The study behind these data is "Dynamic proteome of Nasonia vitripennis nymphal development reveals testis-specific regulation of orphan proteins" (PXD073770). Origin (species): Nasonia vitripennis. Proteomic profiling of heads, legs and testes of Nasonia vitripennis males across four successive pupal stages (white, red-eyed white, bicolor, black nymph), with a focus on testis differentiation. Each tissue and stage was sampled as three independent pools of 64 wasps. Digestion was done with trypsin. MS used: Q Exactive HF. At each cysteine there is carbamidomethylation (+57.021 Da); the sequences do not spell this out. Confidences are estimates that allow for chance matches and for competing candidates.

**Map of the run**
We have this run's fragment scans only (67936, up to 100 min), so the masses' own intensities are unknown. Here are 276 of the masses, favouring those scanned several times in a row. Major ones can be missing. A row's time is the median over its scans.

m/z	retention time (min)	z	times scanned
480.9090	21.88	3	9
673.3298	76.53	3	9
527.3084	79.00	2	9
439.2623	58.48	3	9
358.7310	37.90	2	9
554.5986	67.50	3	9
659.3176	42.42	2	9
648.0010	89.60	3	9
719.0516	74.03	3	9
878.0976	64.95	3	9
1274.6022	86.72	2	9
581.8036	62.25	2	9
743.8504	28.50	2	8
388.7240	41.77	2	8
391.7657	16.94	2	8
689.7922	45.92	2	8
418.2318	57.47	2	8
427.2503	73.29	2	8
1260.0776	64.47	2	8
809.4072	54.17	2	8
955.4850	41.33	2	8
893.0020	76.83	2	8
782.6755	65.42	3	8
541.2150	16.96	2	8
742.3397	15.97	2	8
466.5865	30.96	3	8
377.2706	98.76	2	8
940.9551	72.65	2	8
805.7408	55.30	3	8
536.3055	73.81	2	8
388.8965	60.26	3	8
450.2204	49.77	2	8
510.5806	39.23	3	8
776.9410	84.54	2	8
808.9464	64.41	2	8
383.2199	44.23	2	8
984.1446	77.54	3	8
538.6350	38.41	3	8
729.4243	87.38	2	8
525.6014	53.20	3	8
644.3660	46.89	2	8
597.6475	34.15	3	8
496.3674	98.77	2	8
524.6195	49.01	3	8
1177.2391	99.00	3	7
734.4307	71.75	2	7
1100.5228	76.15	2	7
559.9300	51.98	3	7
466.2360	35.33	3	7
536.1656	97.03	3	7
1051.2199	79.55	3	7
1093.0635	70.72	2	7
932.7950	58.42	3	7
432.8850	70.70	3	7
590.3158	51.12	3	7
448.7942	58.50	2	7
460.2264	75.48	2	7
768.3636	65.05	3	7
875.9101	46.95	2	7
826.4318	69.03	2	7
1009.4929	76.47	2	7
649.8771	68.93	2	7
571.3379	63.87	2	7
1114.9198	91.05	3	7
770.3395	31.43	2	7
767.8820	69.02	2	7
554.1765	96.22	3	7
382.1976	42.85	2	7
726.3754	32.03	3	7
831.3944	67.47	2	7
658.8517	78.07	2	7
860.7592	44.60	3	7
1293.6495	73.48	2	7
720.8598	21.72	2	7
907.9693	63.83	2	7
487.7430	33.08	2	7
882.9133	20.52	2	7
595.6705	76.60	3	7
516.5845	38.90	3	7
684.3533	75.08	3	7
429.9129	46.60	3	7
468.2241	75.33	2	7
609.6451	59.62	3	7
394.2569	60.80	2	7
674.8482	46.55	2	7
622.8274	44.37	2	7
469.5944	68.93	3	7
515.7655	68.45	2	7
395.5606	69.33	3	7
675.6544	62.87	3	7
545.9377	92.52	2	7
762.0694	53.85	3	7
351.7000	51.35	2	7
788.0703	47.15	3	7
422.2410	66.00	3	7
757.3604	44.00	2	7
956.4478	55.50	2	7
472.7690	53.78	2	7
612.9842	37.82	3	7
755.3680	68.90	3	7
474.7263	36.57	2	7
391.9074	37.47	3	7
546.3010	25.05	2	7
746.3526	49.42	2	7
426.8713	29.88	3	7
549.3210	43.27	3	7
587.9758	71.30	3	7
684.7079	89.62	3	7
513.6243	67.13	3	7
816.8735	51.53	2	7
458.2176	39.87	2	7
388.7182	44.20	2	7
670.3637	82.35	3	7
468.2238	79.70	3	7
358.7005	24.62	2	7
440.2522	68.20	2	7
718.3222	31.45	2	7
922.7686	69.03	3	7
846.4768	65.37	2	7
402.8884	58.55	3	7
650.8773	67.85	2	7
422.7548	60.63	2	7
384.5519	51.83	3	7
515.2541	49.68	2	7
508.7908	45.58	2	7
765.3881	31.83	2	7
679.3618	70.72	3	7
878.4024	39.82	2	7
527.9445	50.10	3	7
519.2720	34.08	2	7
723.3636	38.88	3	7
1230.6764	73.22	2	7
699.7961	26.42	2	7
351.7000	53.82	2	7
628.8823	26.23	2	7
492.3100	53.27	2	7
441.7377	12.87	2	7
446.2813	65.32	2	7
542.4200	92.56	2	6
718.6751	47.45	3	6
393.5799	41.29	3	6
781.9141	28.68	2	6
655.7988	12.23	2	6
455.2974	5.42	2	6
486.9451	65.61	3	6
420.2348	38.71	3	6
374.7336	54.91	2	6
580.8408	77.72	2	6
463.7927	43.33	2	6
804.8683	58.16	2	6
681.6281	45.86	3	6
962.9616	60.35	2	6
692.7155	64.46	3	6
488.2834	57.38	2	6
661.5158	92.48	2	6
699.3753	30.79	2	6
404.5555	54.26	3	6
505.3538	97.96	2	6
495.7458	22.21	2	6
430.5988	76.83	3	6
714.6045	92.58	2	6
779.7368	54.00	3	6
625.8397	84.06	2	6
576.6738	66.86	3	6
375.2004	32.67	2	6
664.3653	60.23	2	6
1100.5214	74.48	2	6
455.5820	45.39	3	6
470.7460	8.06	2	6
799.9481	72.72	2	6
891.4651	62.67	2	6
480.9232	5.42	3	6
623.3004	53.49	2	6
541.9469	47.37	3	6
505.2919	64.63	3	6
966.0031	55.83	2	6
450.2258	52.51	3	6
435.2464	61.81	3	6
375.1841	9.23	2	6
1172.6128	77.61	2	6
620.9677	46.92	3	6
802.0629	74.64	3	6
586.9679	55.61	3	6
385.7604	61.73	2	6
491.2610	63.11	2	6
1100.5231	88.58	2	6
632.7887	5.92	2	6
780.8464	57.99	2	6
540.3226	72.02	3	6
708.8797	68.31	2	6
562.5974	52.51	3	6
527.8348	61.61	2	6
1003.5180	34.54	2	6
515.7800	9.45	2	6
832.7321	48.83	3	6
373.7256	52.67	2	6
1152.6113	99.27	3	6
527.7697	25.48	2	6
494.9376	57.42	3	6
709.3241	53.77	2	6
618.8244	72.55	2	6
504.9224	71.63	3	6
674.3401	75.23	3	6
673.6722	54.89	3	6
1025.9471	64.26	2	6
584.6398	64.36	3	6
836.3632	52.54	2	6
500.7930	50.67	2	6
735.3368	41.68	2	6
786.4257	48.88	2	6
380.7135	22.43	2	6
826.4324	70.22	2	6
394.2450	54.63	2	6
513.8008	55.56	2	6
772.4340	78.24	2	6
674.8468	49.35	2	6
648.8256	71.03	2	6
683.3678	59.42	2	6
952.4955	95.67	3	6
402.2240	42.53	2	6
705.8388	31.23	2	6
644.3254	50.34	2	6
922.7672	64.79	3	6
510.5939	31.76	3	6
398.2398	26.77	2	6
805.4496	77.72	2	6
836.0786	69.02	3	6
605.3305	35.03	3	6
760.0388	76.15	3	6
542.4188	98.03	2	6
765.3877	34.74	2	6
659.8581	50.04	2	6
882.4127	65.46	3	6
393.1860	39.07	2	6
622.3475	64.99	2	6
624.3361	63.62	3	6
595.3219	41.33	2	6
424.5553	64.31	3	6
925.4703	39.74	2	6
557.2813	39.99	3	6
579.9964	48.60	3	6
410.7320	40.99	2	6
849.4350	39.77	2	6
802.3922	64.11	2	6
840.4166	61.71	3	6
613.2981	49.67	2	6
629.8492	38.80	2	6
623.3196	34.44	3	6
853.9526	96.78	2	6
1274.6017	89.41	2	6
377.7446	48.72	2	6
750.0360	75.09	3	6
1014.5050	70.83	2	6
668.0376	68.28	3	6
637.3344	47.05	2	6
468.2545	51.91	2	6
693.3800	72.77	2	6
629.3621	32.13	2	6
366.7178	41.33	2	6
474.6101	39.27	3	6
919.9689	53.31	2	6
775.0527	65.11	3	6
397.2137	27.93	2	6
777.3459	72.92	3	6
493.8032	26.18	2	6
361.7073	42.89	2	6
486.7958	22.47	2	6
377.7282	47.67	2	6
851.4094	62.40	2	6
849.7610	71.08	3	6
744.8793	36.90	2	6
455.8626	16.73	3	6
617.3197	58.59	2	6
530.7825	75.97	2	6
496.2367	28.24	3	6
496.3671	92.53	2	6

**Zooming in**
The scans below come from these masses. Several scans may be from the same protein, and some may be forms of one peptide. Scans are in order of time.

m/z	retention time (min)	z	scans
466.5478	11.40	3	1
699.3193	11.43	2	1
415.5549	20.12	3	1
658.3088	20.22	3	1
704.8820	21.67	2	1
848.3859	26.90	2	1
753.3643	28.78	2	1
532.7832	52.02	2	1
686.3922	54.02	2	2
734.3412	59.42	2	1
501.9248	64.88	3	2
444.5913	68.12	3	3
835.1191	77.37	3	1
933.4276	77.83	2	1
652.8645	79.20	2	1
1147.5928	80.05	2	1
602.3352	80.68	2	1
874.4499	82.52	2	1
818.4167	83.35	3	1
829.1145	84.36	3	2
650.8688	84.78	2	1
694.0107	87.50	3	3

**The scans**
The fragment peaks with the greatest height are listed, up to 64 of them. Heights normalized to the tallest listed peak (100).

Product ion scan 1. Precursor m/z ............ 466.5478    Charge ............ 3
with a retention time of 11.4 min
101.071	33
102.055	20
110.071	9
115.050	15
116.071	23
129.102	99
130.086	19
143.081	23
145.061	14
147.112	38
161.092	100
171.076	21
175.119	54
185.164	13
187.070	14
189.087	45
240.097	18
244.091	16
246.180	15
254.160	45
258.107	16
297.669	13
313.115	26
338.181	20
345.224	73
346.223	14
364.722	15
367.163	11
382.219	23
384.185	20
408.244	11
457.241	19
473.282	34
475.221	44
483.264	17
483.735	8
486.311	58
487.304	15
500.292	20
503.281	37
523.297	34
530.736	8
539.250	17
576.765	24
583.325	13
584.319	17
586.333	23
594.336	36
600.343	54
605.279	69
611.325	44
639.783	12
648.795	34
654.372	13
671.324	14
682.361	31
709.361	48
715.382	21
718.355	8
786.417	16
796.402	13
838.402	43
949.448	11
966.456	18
Top hit: TSGGEQEDAGKYR
Match confidence: firm, 99%
From: Coatomer subunit beta (100114081, A0A7M7GBU4)
What each peak is: 101.07 Imm-Q, 102.06 Imm-E, 161.09 a2, 171.08 b2-H2O, 175.12 y1, 189.09 b2, 244.09 int(GGE), 297.67 y5(2+), 338.18 y2, 475.22 y8-NH3(2+), 483.74 y8(2+), 523.30 y4, 530.74 b11(2+), 539.25 y9-H2O(2+), 576.77 y10(2+), 594.34 y5, 605.28 y11(2+), 639.78 y12-H2O(2+), 648.80 y12(2+), 709.36 y6, 838.40 y7, 966.46 y8
Probable co-eluting peptide: RPQTQANQQGLR (3+), giving 254.16 b2, 345.22 y3, 382.22 b3, 473.28 y4, 483.26 b4, 611.33 b5, 682.36 b6, 715.38 y6, 786.42 y7, 796.40 b7

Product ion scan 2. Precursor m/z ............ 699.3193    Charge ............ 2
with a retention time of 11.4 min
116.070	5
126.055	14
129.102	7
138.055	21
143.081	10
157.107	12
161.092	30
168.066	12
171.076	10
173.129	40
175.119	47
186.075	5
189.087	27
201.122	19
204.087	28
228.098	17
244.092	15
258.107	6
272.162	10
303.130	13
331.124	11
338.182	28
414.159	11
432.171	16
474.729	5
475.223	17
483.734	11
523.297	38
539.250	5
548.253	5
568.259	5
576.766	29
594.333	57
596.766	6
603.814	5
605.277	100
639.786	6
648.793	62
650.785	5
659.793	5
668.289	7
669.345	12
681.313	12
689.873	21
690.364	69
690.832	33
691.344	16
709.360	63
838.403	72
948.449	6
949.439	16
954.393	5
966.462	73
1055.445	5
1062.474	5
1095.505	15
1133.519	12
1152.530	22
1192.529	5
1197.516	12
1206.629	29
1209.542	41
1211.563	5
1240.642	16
Same neutral mass as scan 1, at another charge and at about the same time. Recurring here: scan 1's y5, y6, y7, y8, y8(2+), y10(2+), y11(2+) and y12(2+).
Top hit: TSGGEQEDAGKYR
Match confidence: firm, 99%
From: Coatomer subunit beta (100114081, A0A7M7GBU4)
What each peak is: 157.11 y1-H2O, 161.09 a2, 171.08 b2-H2O, 175.12 y1, 189.09 b2, 228.10 b3-H2O, 244.09 int(GGE), 258.11 int(EQ), 303.13 b4, 331.12 int(SGGE), 338.18 y2, 414.16 b5-H2O, 432.17 b5, 474.73 y8-H2O(2+), 475.22 y8-NH3(2+), 483.73 y8(2+), 523.30 y4, 539.25 y9-H2O(2+), 548.25 y9(2+), 576.77 y10(2+), 594.33 y5, 596.77 y11-NH3(2+), 605.28 y11(2+), 639.79 y12-H2O(2+), 648.79 y12(2+), 691.34 y6-H2O, 709.36 y6, 838.40 y7, 948.45 y8-H2O, 949.44 y8-NH3, 966.46 y8, 1095.51 y9, 1152.53 y10, 1192.53 y11-NH3, 1209.54 y11

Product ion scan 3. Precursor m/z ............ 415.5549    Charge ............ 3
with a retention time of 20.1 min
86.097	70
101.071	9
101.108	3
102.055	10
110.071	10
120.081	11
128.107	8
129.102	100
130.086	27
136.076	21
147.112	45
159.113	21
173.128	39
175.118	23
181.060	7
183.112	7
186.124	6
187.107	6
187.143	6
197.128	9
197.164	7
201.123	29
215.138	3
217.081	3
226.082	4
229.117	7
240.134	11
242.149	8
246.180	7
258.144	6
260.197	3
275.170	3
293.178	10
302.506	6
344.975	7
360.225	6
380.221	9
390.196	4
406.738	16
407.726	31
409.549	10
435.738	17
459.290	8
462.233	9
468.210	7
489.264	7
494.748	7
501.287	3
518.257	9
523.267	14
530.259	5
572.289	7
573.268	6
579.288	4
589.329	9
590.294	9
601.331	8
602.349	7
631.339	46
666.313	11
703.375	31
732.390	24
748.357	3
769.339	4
Top hit: QDLEKGDVNVK
Match confidence: firm, 99%
From: Coatomer subunit beta (100114081, A0A7M7GBU4)
What each peak is: 86.10 Imm-L/I, 101.07 a1, 101.11 Imm-K, 102.06 Imm-E, 129.10 y1-H2O, 130.09 y1-NH3, 147.11 y1, 226.08 b2-H2O, 246.18 y2, 360.23 y3, 380.22 y7(2+), 409.55 precursor-H2O(3+), 435.74 y8-H2O(2+), 459.29 y4, 468.21 b4-H2O, 501.29 y9(2+), 631.34 y6, 769.34 b7-NH3

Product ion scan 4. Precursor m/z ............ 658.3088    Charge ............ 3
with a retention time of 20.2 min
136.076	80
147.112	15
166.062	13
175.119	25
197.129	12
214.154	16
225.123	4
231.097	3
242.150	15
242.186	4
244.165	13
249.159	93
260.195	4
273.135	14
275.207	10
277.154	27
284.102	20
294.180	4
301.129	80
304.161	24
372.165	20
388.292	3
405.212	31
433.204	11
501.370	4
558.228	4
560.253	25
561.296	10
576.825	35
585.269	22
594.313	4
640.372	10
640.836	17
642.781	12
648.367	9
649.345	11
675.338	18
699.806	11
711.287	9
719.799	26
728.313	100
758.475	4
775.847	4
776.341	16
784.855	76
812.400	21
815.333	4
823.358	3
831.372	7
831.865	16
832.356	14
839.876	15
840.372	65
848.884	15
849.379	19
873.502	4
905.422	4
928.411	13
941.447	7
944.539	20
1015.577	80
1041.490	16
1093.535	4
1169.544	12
Top hit: YLQLGNDNNEHNKEER
Match confidence: firm, 99%
From: Uncharacterized protein (107980454, A0A7M7QVB9)
What each peak is: 136.08 Imm-Y, 175.12 y1, 214.15 int(LQ-CO), 242.15 int(LQ), 249.16 a2, 277.15 b2, 304.16 y2, 405.21 b3, 433.20 y3, 561.30 y4, 585.27 y9(2+), 642.78 y10(2+), 675.34 y5, 699.81 y11(2+), 719.80 y12-NH3(2+), 728.31 y12(2+), 775.85 y13-H2O(2+), 776.34 y13-NH3(2+), 784.86 y13(2+), 812.40 y6, 839.88 y14-H2O(2+), 840.37 y14-NH3(2+), 848.88 y14(2+), 849.38 y14(2+) isotope, 905.42 y15(2+), 941.45 y7

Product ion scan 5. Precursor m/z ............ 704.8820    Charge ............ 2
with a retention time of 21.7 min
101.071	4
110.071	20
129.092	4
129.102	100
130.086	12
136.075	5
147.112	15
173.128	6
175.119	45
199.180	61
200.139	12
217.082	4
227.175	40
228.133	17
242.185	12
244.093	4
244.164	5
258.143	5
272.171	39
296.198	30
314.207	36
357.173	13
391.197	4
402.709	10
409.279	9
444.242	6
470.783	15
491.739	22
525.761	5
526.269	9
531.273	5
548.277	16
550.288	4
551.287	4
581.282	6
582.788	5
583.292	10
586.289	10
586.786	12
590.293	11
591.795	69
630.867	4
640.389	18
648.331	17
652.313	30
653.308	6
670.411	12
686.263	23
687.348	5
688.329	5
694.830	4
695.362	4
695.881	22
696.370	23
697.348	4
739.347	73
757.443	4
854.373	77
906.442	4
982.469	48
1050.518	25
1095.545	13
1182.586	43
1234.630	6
Top hit: LISLKDSPNHER
Match confidence: firm, 99%
From: Coatomer subunit beta (100114081, A0A7M7GBU4)
What each peak is: 110.07 Imm-H, 175.12 y1, 199.18 a2, 227.18 b2, 242.19 int(LK), 296.20 b3-H2O, 314.21 b3, 409.28 b4-H2O, 444.24 int(SLKD), 491.74 y8(2+), 548.28 y9(2+), 582.79 y10-H2O(2+), 591.80 y10(2+), 648.33 y11(2+), 652.31 y5, 670.41 b6, 695.88 precursor-H2O(2+), 696.37 precursor-NH3(2+), 739.35 y6, 757.44 b7, 854.37 y7, 982.47 y8, 1095.55 y9, 1182.59 y10, 1234.63 b11

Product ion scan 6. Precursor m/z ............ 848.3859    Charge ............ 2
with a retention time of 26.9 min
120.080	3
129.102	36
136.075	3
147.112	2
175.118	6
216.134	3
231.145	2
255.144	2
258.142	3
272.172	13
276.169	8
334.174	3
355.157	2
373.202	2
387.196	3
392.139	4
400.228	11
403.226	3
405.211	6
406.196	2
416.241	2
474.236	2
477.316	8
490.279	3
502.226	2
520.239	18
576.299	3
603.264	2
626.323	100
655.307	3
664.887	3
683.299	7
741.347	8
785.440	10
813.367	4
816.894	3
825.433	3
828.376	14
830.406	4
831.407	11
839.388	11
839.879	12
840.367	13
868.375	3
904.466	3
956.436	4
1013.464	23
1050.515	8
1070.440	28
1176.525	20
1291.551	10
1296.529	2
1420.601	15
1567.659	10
Top hit: KFEDYGQSDPEQPR
Match confidence: firm, 99%
From: Uncharacterized protein (107980454, A0A7M7QVB9)
What each peak is: 120.08 Imm-F, 136.08 Imm-Y, 175.12 y1, 255.14 y2-NH3, 272.17 y2, 276.17 b2, 355.16 int(PEQ), 387.20 b3-H2O, 400.23 y3, 405.21 b3, 502.23 b4-H2O, 520.24 b4, 626.32 y5, 655.31 a5, 683.30 b5, 741.35 y6, 828.38 y7, 868.38 b7, 956.44 y8, 1013.46 y9, 1070.44 b9, 1176.53 y10, 1291.55 y11, 1296.53 b11, 1420.60 y12, 1567.66 y13

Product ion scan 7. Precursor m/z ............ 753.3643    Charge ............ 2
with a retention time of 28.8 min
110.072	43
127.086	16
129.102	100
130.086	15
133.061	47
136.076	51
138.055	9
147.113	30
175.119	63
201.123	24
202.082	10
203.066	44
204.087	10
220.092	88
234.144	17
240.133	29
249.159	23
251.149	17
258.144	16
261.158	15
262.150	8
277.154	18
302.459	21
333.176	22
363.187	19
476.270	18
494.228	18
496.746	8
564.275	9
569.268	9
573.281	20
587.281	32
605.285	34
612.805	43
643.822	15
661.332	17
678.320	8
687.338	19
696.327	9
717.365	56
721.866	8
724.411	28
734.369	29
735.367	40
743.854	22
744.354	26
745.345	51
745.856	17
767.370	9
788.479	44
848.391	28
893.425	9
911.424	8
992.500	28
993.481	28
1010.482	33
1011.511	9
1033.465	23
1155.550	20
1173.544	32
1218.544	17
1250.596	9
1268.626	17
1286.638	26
Top hit: EKVDSHAGSVYLSN
Match confidence: firm, 99%
From: Prostaglandin E synthase 2 (A0A7M7GCQ7)
What each peak is: 110.07 Imm-H, 133.06 y1, 136.08 Imm-Y, 202.08 y2-H2O, 203.07 y2-NH3, 220.09 y2, 240.13 b2-H2O, 258.14 b2, 333.18 y3, 496.75 b10-H2O(2+), 587.28 b11(2+), 643.82 b12(2+), 678.32 b6-H2O, 687.34 b13(2+), 696.33 b6, 744.35 precursor-H2O(2+), 767.37 b7, 911.42 b9, 1010.48 b10, 1155.55 b11-H2O, 1173.54 b11, 1268.63 b12-H2O, 1286.64 b12

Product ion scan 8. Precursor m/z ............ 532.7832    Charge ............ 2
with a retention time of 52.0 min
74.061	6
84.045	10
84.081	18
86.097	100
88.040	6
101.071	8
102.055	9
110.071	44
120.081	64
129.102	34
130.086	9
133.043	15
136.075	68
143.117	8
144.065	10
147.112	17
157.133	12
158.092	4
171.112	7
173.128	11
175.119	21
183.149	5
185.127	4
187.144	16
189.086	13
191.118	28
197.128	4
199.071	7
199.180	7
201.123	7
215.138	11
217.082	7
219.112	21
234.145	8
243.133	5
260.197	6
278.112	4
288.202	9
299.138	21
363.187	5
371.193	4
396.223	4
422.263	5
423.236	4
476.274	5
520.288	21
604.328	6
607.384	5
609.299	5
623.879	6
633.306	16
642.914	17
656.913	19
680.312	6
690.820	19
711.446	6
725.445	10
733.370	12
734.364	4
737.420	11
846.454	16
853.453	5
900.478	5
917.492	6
Top hit: FALEQIESK
Match confidence: firm, 99%
From: Exocyst complex component 5 (100114987, A0A7M7H774)
What each peak is: 84.05 Imm-E-H2O, 84.08 Imm-K-NH3, 86.10 Imm-L/I, 101.07 Imm-Q, 102.06 Imm-E, 120.08 Imm-F, 129.10 y1-H2O, 130.09 y1-NH3, 147.11 y1, 191.12 a2, 219.11 b2, 234.15 y2, 363.19 y3, 371.19 int(LEQ), 476.27 y4, 604.33 y5, 733.37 y6, 846.45 y7, 917.49 y8

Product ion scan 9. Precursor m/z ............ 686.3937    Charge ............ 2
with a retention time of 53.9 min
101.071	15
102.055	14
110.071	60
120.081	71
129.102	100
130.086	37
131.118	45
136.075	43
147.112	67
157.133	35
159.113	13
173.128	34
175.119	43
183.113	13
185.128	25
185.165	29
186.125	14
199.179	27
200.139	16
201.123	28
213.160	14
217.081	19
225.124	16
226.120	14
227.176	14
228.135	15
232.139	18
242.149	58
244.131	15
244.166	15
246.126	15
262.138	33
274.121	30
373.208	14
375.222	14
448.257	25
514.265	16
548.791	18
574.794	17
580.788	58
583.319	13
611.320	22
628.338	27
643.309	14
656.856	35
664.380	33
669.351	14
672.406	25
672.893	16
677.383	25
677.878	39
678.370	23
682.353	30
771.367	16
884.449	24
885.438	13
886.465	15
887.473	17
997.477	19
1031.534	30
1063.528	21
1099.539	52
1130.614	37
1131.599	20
Top hit: unknown

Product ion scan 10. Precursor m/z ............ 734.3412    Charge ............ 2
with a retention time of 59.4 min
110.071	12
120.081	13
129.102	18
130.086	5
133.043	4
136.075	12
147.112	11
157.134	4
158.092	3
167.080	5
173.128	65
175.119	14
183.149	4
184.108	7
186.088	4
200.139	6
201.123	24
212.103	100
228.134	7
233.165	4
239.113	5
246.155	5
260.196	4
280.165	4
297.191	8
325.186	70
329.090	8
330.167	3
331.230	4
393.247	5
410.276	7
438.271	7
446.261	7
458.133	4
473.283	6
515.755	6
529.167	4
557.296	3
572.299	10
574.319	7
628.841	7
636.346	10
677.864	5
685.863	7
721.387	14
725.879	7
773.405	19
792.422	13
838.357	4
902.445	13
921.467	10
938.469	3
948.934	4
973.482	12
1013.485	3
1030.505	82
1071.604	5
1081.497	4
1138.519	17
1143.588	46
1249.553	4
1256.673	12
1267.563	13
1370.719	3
Top hit: SIEGCEAFQDALK
Match confidence: firm, 99%
From: Prostaglandin E synthase 2 (A0A7M7GCQ7)
What each peak is: 120.08 Imm-F, 129.10 y1-H2O, 130.09 y1-NH3, 133.04 Imm-C(cam), 147.11 y1, 173.13 a2, 201.12 b2, 260.20 y2, 330.17 b3, 331.23 y3, 446.26 y4, 557.30 y5-NH3, 574.32 y5, 721.39 y6, 792.42 y7, 921.47 y8, 1081.50 y9, 1138.52 y10, 1249.55 y11-H2O, 1267.56 y11

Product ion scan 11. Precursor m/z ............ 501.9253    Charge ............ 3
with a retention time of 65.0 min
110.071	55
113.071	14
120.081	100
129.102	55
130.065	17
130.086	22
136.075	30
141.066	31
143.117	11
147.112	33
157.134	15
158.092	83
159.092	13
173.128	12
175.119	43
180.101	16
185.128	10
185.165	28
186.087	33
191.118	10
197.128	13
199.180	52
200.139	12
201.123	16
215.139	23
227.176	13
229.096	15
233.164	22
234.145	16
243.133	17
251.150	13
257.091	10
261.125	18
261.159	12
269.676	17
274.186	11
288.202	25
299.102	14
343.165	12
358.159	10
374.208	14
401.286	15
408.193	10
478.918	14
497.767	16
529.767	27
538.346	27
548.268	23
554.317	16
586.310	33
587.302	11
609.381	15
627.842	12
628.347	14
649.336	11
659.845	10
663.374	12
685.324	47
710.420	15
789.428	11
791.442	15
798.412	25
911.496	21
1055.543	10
Top hit: NAFLM[Oxidation]LLHADQSK
Match confidence: firm, 99%
From: Coatomer subunit beta (100114081, A0A7M7GBU4)
What each peak is: 110.07 Imm-H, 120.08 Imm-F, 129.10 y1-H2O, 130.09 y1-NH3, 147.11 y1, 158.09 a2, 186.09 b2, 234.15 y2, 343.17 y6(2+), 374.21 int(LM[Oxidation]L), 408.19 int(FLM[Oxidation]), 497.77 y9-CH4SO(2+), 529.77 y9(2+), 548.27 y5, 586.31 y10(2+), 627.84 y11-CH4SO(2+), 628.35 y11-CH4SO(2+) isotope, 659.85 y11(2+), 685.32 y6, 798.41 y7, 911.50 y8

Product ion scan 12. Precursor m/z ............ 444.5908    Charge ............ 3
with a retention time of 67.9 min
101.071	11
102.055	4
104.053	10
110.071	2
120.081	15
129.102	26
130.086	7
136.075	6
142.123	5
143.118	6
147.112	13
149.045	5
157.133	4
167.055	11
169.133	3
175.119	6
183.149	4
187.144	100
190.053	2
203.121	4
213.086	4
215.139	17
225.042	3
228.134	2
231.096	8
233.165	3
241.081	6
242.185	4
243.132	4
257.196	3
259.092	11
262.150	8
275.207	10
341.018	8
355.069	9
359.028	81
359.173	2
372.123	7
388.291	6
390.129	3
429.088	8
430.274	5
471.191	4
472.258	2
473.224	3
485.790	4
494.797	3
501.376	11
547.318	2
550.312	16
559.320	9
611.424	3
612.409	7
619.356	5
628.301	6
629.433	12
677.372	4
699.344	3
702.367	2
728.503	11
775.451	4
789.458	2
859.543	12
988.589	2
Top hit: TIEEMVQLLKK
Match confidence: firm, 99%
From: Coatomer subunit beta (100114081, A0A7M7GBU4)
What each peak is: 101.07 Imm-Q, 102.06 Imm-E, 104.05 Imm-M, 129.10 y1-H2O, 130.09 y1-NH3, 147.11 y1, 187.14 a2, 215.14 b2, 228.13 int(VQ), 231.10 int(EE-CO), 241.08 int(EE-H2O), 242.19 int(LK), 243.13 int(IE), 257.20 y2-H2O, 259.09 int(EE), 275.21 y2, 359.17 int(MVQ), 388.29 y3, 430.27 y7(2+), 472.26 int(MVQL), 473.22 b4, 485.79 y8-H2O(2+), 494.80 y8(2+), 501.38 y4, 550.31 y9-H2O(2+), 559.32 y9(2+), 612.41 y5-NH3, 629.43 y5, 728.50 y6, 859.54 y7, 988.59 y8

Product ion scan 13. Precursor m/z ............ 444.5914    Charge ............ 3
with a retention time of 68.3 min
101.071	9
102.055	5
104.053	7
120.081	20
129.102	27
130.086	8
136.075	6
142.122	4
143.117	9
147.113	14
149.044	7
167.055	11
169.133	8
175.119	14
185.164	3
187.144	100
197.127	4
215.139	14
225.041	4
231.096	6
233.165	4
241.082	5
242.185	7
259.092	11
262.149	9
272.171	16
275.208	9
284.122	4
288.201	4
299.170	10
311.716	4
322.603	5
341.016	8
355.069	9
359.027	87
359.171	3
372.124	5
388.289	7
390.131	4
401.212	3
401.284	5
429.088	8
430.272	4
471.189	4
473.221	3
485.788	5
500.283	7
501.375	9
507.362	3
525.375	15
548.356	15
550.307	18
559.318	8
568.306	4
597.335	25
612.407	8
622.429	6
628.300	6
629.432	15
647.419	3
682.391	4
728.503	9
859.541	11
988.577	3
The same precursor as scan 12 and at about the same time. The peaks in common include that scan's y3, y4, y5, y6, y7, y7(2+), y8 and y9(2+).
Top hit: TIEEMVQLLKK
Match confidence: firm, 99%
From: Coatomer subunit beta (100114081, A0A7M7GBU4)
What each peak is: 101.07 Imm-Q, 102.06 Imm-E, 104.05 Imm-M, 129.10 y1-H2O, 130.09 y1-NH3, 147.11 y1, 187.14 a2, 197.13 b2-H2O, 215.14 b2, 275.21 y2, 359.17 int(MVQ), 372.12 int(EEM-H2O), 388.29 y3, 390.13 int(EEM), 430.27 y7(2+), 473.22 b4, 485.79 y8-H2O(2+), 501.38 y4, 550.31 y9-H2O(2+), 559.32 y9(2+), 612.41 y5-NH3, 629.43 y5, 728.50 y6, 859.54 y7, 988.58 y8
Probable co-eluting peptide: GKVPADIVFIIR (3+), giving 175.12 y1, 288.20 y2, 401.28 y3, 548.36 y4, 568.31 b6, 647.42 y5

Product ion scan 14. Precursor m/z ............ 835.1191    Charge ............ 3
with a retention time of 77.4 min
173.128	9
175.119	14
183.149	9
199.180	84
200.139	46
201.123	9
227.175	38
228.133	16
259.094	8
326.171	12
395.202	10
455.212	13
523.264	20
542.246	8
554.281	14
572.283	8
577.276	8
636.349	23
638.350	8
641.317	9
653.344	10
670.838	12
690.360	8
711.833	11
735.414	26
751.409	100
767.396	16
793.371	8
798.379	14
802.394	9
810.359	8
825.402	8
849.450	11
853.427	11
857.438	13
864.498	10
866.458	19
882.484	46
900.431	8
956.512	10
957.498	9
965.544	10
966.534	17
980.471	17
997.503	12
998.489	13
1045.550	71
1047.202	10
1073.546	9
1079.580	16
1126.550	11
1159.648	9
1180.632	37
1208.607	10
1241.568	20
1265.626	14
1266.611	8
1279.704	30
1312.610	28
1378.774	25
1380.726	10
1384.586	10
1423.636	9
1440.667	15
Top hit: LIEESPIDEVVVTNTIPHELQK
Match confidence: good, 90%
From: Ribose-phosphate pyrophosphokinase N-terminal domain-containing protein (100124160, A0A7M7M2T9)
What each peak is: 199.18 a2, 227.18 b2, 326.17 int(PID), 455.21 int(PIDE), 554.28 b5-H2O, 572.28 b5, 636.35 y5-H2O, 751.41 y6, 864.50 y7, 965.54 y8, 966.53 y17(2+), 1079.58 y9, 1180.63 y10, 1279.70 y11, 1378.77 y12
Probable co-eluting peptide: NIQADEMVEFSSGLK (2+), giving 228.13 b2, 638.35 y6, 767.40 y7, 866.46 y8, 997.50 y9, 1126.55 y10, 1241.57 y11, 1312.61 y12, 1440.67 y13

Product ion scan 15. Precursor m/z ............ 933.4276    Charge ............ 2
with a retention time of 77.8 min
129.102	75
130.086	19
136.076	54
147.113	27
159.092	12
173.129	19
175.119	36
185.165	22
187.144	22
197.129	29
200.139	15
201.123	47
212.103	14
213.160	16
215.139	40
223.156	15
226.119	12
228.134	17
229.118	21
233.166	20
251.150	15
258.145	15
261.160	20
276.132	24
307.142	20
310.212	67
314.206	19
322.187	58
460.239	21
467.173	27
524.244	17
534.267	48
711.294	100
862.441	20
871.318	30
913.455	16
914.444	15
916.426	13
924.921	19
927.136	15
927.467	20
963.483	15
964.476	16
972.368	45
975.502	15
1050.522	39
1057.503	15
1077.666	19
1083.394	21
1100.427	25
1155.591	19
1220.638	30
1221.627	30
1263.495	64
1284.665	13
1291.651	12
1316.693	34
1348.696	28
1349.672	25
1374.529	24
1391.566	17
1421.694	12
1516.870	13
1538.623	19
Top hit: LTLFQYQTCPFCCK
Match confidence: firm, 99%
From: Prostaglandin E synthase 2 (A0A7M7GCQ7)
What each peak is: 129.10 y1-H2O, 130.09 y1-NH3, 136.08 Imm-Y, 147.11 y1, 187.14 a2, 197.13 b2-H2O, 215.14 b2, 307.14 y2, 310.21 b3-H2O, 467.17 y3, 711.29 y5, 871.32 y6, 972.37 y7, 1100.43 y8, 1263.50 y9, 1374.53 y10-NH3, 1538.62 y11

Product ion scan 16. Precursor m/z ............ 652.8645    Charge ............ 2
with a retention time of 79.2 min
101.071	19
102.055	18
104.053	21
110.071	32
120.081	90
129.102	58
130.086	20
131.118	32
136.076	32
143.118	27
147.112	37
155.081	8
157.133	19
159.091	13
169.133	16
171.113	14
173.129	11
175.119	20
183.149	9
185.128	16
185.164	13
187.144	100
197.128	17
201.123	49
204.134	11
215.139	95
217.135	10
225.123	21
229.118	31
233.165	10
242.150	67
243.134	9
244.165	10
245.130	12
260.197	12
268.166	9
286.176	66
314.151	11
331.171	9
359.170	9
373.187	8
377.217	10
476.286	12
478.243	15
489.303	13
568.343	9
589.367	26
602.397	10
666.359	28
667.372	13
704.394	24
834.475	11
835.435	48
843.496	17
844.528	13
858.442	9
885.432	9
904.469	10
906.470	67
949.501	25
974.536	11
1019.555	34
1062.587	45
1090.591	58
Top hit: TLALAMDLVTTR
Match confidence: firm, 99%
From: Coatomer subunit beta (100114081, A0A7M7GBU4)
What each peak is: 104.05 Imm-M, 175.12 y1, 187.14 a2, 197.13 b2-H2O, 215.14 b2, 268.17 b3-H2O, 286.18 b3, 377.22 y3, 476.29 y4, 589.37 y5, 704.39 y6, 835.44 y7, 906.47 y8, 1019.56 y9, 1090.59 y10

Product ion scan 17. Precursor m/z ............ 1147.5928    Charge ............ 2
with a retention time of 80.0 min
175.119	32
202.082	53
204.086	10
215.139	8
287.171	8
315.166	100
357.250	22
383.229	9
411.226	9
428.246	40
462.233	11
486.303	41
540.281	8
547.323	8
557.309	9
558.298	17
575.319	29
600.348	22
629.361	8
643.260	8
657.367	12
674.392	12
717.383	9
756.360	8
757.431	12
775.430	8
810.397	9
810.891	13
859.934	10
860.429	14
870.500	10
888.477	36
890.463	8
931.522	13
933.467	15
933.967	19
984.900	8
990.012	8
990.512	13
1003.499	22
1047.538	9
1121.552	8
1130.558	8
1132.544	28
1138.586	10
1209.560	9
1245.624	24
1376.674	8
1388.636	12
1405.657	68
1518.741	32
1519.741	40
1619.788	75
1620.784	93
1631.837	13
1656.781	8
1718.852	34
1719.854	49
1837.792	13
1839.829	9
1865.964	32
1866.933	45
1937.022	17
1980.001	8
Top hit: unassigned

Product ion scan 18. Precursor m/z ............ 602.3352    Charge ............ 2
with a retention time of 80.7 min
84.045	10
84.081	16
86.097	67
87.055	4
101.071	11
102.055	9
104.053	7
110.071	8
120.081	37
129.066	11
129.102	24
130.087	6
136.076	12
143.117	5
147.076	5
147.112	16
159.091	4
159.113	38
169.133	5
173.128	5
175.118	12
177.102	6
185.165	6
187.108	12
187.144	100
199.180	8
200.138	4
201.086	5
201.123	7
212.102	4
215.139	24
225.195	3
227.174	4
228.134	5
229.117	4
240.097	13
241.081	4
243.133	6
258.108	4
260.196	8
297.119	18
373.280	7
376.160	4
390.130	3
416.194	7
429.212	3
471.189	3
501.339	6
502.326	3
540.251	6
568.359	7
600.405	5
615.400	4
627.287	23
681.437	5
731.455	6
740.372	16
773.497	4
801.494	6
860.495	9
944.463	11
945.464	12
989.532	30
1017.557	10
Compared with scan 12, the neutral mass is about 128.09 Da lighter. Recurring here: scan 12's b2 and y1. Moved by the same mass: scan 12's y3 to 260.20 (y2 here), y4 to 373.28 (y3 here), y5 to 501.34 (y4 here), y6 to 600.41 (y5 here), y7 to 731.46 (y6 here).
Top hit: TIEEMVQLLK
Match confidence: firm, 99%
From: Coatomer subunit beta (100114081, A0A7M7GBU4)
What each peak is: 84.05 Imm-E-H2O, 84.08 Imm-K-NH3, 86.10 Imm-L/I, 101.07 Imm-Q, 102.06 Imm-E, 104.05 Imm-M, 129.10 y1-H2O, 130.09 y1-NH3, 147.11 y1, 187.14 a2, 199.18 int(LL-CO), 200.14 int(VQ-CO), 215.14 b2, 227.17 int(LL), 228.13 int(VQ), 243.13 int(IE), 260.20 y2, 373.28 y3, 390.13 int(EEM), 501.34 y4, 600.41 y5, 731.46 y6, 860.50 y7, 944.46 b8, 945.46 b8 isotope, 989.53 y8

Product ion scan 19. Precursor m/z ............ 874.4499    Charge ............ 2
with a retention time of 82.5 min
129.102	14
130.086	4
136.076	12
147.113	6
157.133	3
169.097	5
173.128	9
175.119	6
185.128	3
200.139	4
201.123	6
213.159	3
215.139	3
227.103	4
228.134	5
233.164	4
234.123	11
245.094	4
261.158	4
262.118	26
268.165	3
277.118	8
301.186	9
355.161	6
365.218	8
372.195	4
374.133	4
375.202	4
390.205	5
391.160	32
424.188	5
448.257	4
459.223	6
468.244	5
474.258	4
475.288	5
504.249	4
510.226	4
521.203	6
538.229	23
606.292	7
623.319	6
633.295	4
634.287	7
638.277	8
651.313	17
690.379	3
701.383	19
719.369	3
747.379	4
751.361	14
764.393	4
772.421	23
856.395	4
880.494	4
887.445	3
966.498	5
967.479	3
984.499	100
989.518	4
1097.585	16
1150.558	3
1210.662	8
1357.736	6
Top hit: NFEFLIPDAPEQISK
Match confidence: firm, 99%
From: Coatomer subunit beta (100114081, A0A7M7GBU4)
What each peak is: 129.10 y1-H2O, 130.09 y1-NH3, 147.11 y1, 169.10 int(AP), 173.13 int(IS-CO), 201.12 int(IS), 227.10 int(PE), 233.16 int(FL-CO), 234.12 a2, 245.09 b2-NH3, 261.16 int(FL), 262.12 b2, 277.12 int(FE), 355.16 int(PEQ), 374.13 b3-NH3, 391.16 b3, 424.19 int(FEF), 468.24 int(PEQI), 475.29 y4, 521.20 b4-NH3, 538.23 b4, 623.32 a5, 634.29 b5-NH3, 638.28 int(PDAPEQ), 651.31 b5, 701.38 y6, 764.39 b6, 772.42 y7, 887.45 y8, 967.48 y9-NH3, 984.50 y9, 1097.59 y10, 1210.66 y11, 1357.74 y12

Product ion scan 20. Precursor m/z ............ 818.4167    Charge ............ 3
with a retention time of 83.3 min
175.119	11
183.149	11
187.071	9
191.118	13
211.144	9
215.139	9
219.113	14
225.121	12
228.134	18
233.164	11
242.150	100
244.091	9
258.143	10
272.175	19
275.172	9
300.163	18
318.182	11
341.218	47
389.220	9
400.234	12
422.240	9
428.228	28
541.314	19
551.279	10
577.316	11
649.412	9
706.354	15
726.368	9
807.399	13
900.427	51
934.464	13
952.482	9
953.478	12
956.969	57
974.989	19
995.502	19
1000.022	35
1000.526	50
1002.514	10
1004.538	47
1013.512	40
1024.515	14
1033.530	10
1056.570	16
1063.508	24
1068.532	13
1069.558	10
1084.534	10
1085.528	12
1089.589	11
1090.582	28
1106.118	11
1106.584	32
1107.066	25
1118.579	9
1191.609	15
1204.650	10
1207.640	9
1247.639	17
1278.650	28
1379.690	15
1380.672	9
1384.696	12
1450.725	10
Top hit: GALWILGEYATSKEDIETVMAR
Match confidence: firm, 99%
From: Coatomer subunit beta (100114081, A0A7M7GBU4)
What each peak is: 175.12 y1, 242.15 b3, 400.23 a4, 428.23 b4, 541.31 b5, 577.32 y5, 706.35 y6, 807.40 y14(2+), 900.43 y16(2+), 934.46 y8, 956.97 y17(2+), 1013.51 y18(2+), 1063.51 y9, 1191.61 y10, 1379.69 y12, 1450.73 y13

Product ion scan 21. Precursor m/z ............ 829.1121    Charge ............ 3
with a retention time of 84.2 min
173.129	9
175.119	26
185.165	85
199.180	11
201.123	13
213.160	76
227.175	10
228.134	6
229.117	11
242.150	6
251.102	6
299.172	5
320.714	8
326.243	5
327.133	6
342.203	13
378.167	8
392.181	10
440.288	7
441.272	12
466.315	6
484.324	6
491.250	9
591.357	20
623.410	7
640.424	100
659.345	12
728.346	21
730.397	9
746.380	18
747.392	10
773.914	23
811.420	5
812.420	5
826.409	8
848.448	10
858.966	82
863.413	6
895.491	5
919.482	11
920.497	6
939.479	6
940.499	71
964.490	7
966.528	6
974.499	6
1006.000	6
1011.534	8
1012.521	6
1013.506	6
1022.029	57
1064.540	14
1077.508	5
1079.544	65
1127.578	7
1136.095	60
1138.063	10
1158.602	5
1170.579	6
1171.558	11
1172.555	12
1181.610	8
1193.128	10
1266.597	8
Top hit: VLLDYYGLSYDVVEVDPVLRR isolated at M+2
Match confidence: firm, 99%
From: Prostaglandin E synthase 2 (A0A7M7GCQ7)
What each peak is: 173.13 int(LS-CO), 175.12 y1, 185.17 a2, 199.18 int(LL-CO), 201.12 int(LS), 213.16 b2, 227.18 int(LL), 229.12 int(LD), 251.10 int(SY), 320.71 y5(2+), 326.24 b3, 327.13 int(YY), 342.20 int(LLD), 378.17 int(YDV), 392.18 int(LDY), 441.27 b4, 466.32 int(PVLR), 591.36 y10(2+), 640.42 y5, 730.40 y12(2+), 773.91 y13(2+), 858.97 y15(2+), 940.50 y16(2+), 966.53 y8-NH3, 1022.03 y17(2+), 1079.54 y18(2+), 1127.58 y19-NH3(2+), 1136.10 y19(2+)

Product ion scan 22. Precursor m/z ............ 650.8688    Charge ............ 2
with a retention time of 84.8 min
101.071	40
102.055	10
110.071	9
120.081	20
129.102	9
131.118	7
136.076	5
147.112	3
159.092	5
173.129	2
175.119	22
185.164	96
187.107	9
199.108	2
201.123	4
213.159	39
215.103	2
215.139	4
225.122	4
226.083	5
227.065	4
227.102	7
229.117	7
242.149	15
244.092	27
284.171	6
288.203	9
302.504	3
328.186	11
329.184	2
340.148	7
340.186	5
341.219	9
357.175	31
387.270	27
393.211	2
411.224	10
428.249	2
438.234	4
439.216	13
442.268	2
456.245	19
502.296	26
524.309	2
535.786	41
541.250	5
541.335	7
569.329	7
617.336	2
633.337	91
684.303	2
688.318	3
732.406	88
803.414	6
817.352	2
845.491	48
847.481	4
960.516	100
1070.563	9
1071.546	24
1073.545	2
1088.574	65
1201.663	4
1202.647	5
Top hit: VLQDLVMDVLR
Match confidence: firm, 99%
From: Coatomer subunit beta (100114081, A0A7M7GBU4)
What each peak is: 101.07 Imm-Q, 175.12 y1, 185.16 a2, 187.11 int(DV-CO), 201.12 int(DL-CO), 213.16 b2, 215.10 int(DV), 229.12 int(DL), 242.15 int(LQ), 244.09 int(QD), 288.20 y2, 328.19 int(DLV), 341.22 b3, 357.18 int(LQD), 387.27 y3, 428.25 a4, 438.23 b4-H2O, 439.22 b4-NH3, 456.25 b4, 502.30 y4, 535.79 y9-H2O(2+), 541.34 a5, 569.33 b5, 633.34 y5, 732.41 y6, 845.49 y7, 960.52 y8, 1070.56 y9-H2O, 1071.55 y9-NH3, 1088.57 y9, 1201.66 y10

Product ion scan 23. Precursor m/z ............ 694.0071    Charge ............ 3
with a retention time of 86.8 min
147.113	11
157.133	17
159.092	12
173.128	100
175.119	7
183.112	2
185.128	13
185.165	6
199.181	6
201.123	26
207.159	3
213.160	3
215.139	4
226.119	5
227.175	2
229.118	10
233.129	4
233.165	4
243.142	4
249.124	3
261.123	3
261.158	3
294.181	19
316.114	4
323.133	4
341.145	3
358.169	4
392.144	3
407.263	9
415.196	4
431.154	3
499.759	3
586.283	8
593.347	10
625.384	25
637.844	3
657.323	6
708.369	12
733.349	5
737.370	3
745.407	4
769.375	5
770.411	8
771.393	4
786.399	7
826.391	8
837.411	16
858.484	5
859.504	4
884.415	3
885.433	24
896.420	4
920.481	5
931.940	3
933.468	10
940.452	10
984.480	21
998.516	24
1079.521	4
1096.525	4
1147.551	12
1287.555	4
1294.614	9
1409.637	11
Top hit: SILDNKDFYFEDWLFK
Match confidence: firm, 99%
From: Uncharacterized protein (107980454, A0A7M7QVB9)
What each peak is: 147.11 y1, 159.09 Imm-W, 173.13 a2, 183.11 b2-H2O, 199.18 int(IL-CO), 201.12 b2, 227.18 int(IL), 229.12 int(LD), 233.17 int(LF-CO), 261.16 int(LF), 294.18 y2, 358.17 int(DNK), 392.14 int(FED), 407.26 y3, 415.20 int(DWL), 431.15 int(EDW), 593.35 y4, 708.37 y5, 769.38 y11(2+), 786.40 b7, 826.39 y12(2+), 837.41 y6, 931.94 y14-NH3(2+), 933.47 b8, 940.45 y14(2+), 984.48 y7, 1096.53 b9, 1147.55 y8, 1294.61 y9, 1409.64 y10

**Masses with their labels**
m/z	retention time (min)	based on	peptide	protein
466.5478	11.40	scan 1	TSGGEQEDAGKYR	Coatomer subunit beta (A0A7M7GBU4)
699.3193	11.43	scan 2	TSGGEQEDAGKYR	Coatomer subunit beta (A0A7M7GBU4)
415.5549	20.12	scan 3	QDLEKGDVNVK	Coatomer subunit beta (A0A7M7GBU4)
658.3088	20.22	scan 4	YLQLGNDNNEHNKEER	Uncharacterized protein (A0A7M7QVB9)
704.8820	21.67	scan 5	LISLKDSPNHER	Coatomer subunit beta (A0A7M7GBU4)
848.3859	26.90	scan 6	KFEDYGQSDPEQPR	Uncharacterized protein (A0A7M7QVB9)
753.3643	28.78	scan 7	EKVDSHAGSVYLSN	Prostaglandin E synthase 2 (A0A7M7GCQ7)
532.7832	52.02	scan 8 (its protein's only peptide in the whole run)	FALEQIESK	Exocyst complex component 5 (A0A7M7H774) (rests on one peptide)
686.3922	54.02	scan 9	unknown	-
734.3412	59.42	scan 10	SIEGCEAFQDALK	Prostaglandin E synthase 2 (A0A7M7GCQ7)
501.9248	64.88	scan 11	NAFLM[Oxidation]LLHADQSK	Coatomer subunit beta (A0A7M7GBU4)
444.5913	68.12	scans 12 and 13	TIEEMVQLLKK	Coatomer subunit beta (A0A7M7GBU4)
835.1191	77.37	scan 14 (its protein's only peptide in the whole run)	LIEESPIDEVVVTNTIPHELQK	Ribose-phosphate pyrophosphokinase N-terminal domain-containing protein (A0A7M7M2T9) (rests on one peptide)
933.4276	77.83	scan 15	LTLFQYQTCPFCCK	Prostaglandin E synthase 2 (A0A7M7GCQ7)
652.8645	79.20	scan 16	TLALAMDLVTTR	Coatomer subunit beta (A0A7M7GBU4)
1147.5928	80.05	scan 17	unknown	-
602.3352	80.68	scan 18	TIEEMVQLLK	Coatomer subunit beta (A0A7M7GBU4)
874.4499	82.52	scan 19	NFEFLIPDAPEQISK	Coatomer subunit beta (A0A7M7GBU4)
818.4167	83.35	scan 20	GALWILGEYATSKEDIETVMAR	Coatomer subunit beta (A0A7M7GBU4)
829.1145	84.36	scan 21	VLLDYYGLSYDVVEVDPVLRR isolated at M+2	Prostaglandin E synthase 2 (A0A7M7GCQ7)
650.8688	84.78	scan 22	VLQDLVMDVLR	Coatomer subunit beta (A0A7M7GBU4)
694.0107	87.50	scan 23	SILDNKDFYFEDWLFK	Uncharacterized protein (A0A7M7QVB9)

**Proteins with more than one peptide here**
- Scans 1, 2, 3, 5, 11, 12, 13, 16, 18, 19, 20 and 22: 10 peptides of Coatomer subunit beta (100114081, A0A7M7GBU4). These scans cover residues 29-39, 166-180, 193-205, 306-328, 341-363, 368-380 and 457-478 of its 959 residues.
- Scans 4, 6 and 23: 3 peptides of Uncharacterized protein (107980454, A0A7M7QVB9). These scans cover residues 196-211, 341-356 and 1033-1046 of its 1223 residues.
- Scans 7, 10, 15 and 21: 4 peptides of Prostaglandin E synthase 2 (A0A7M7GCQ7). These scans cover residues 152-165, 168-188, 397-409 and 422-435 of its 435 residues.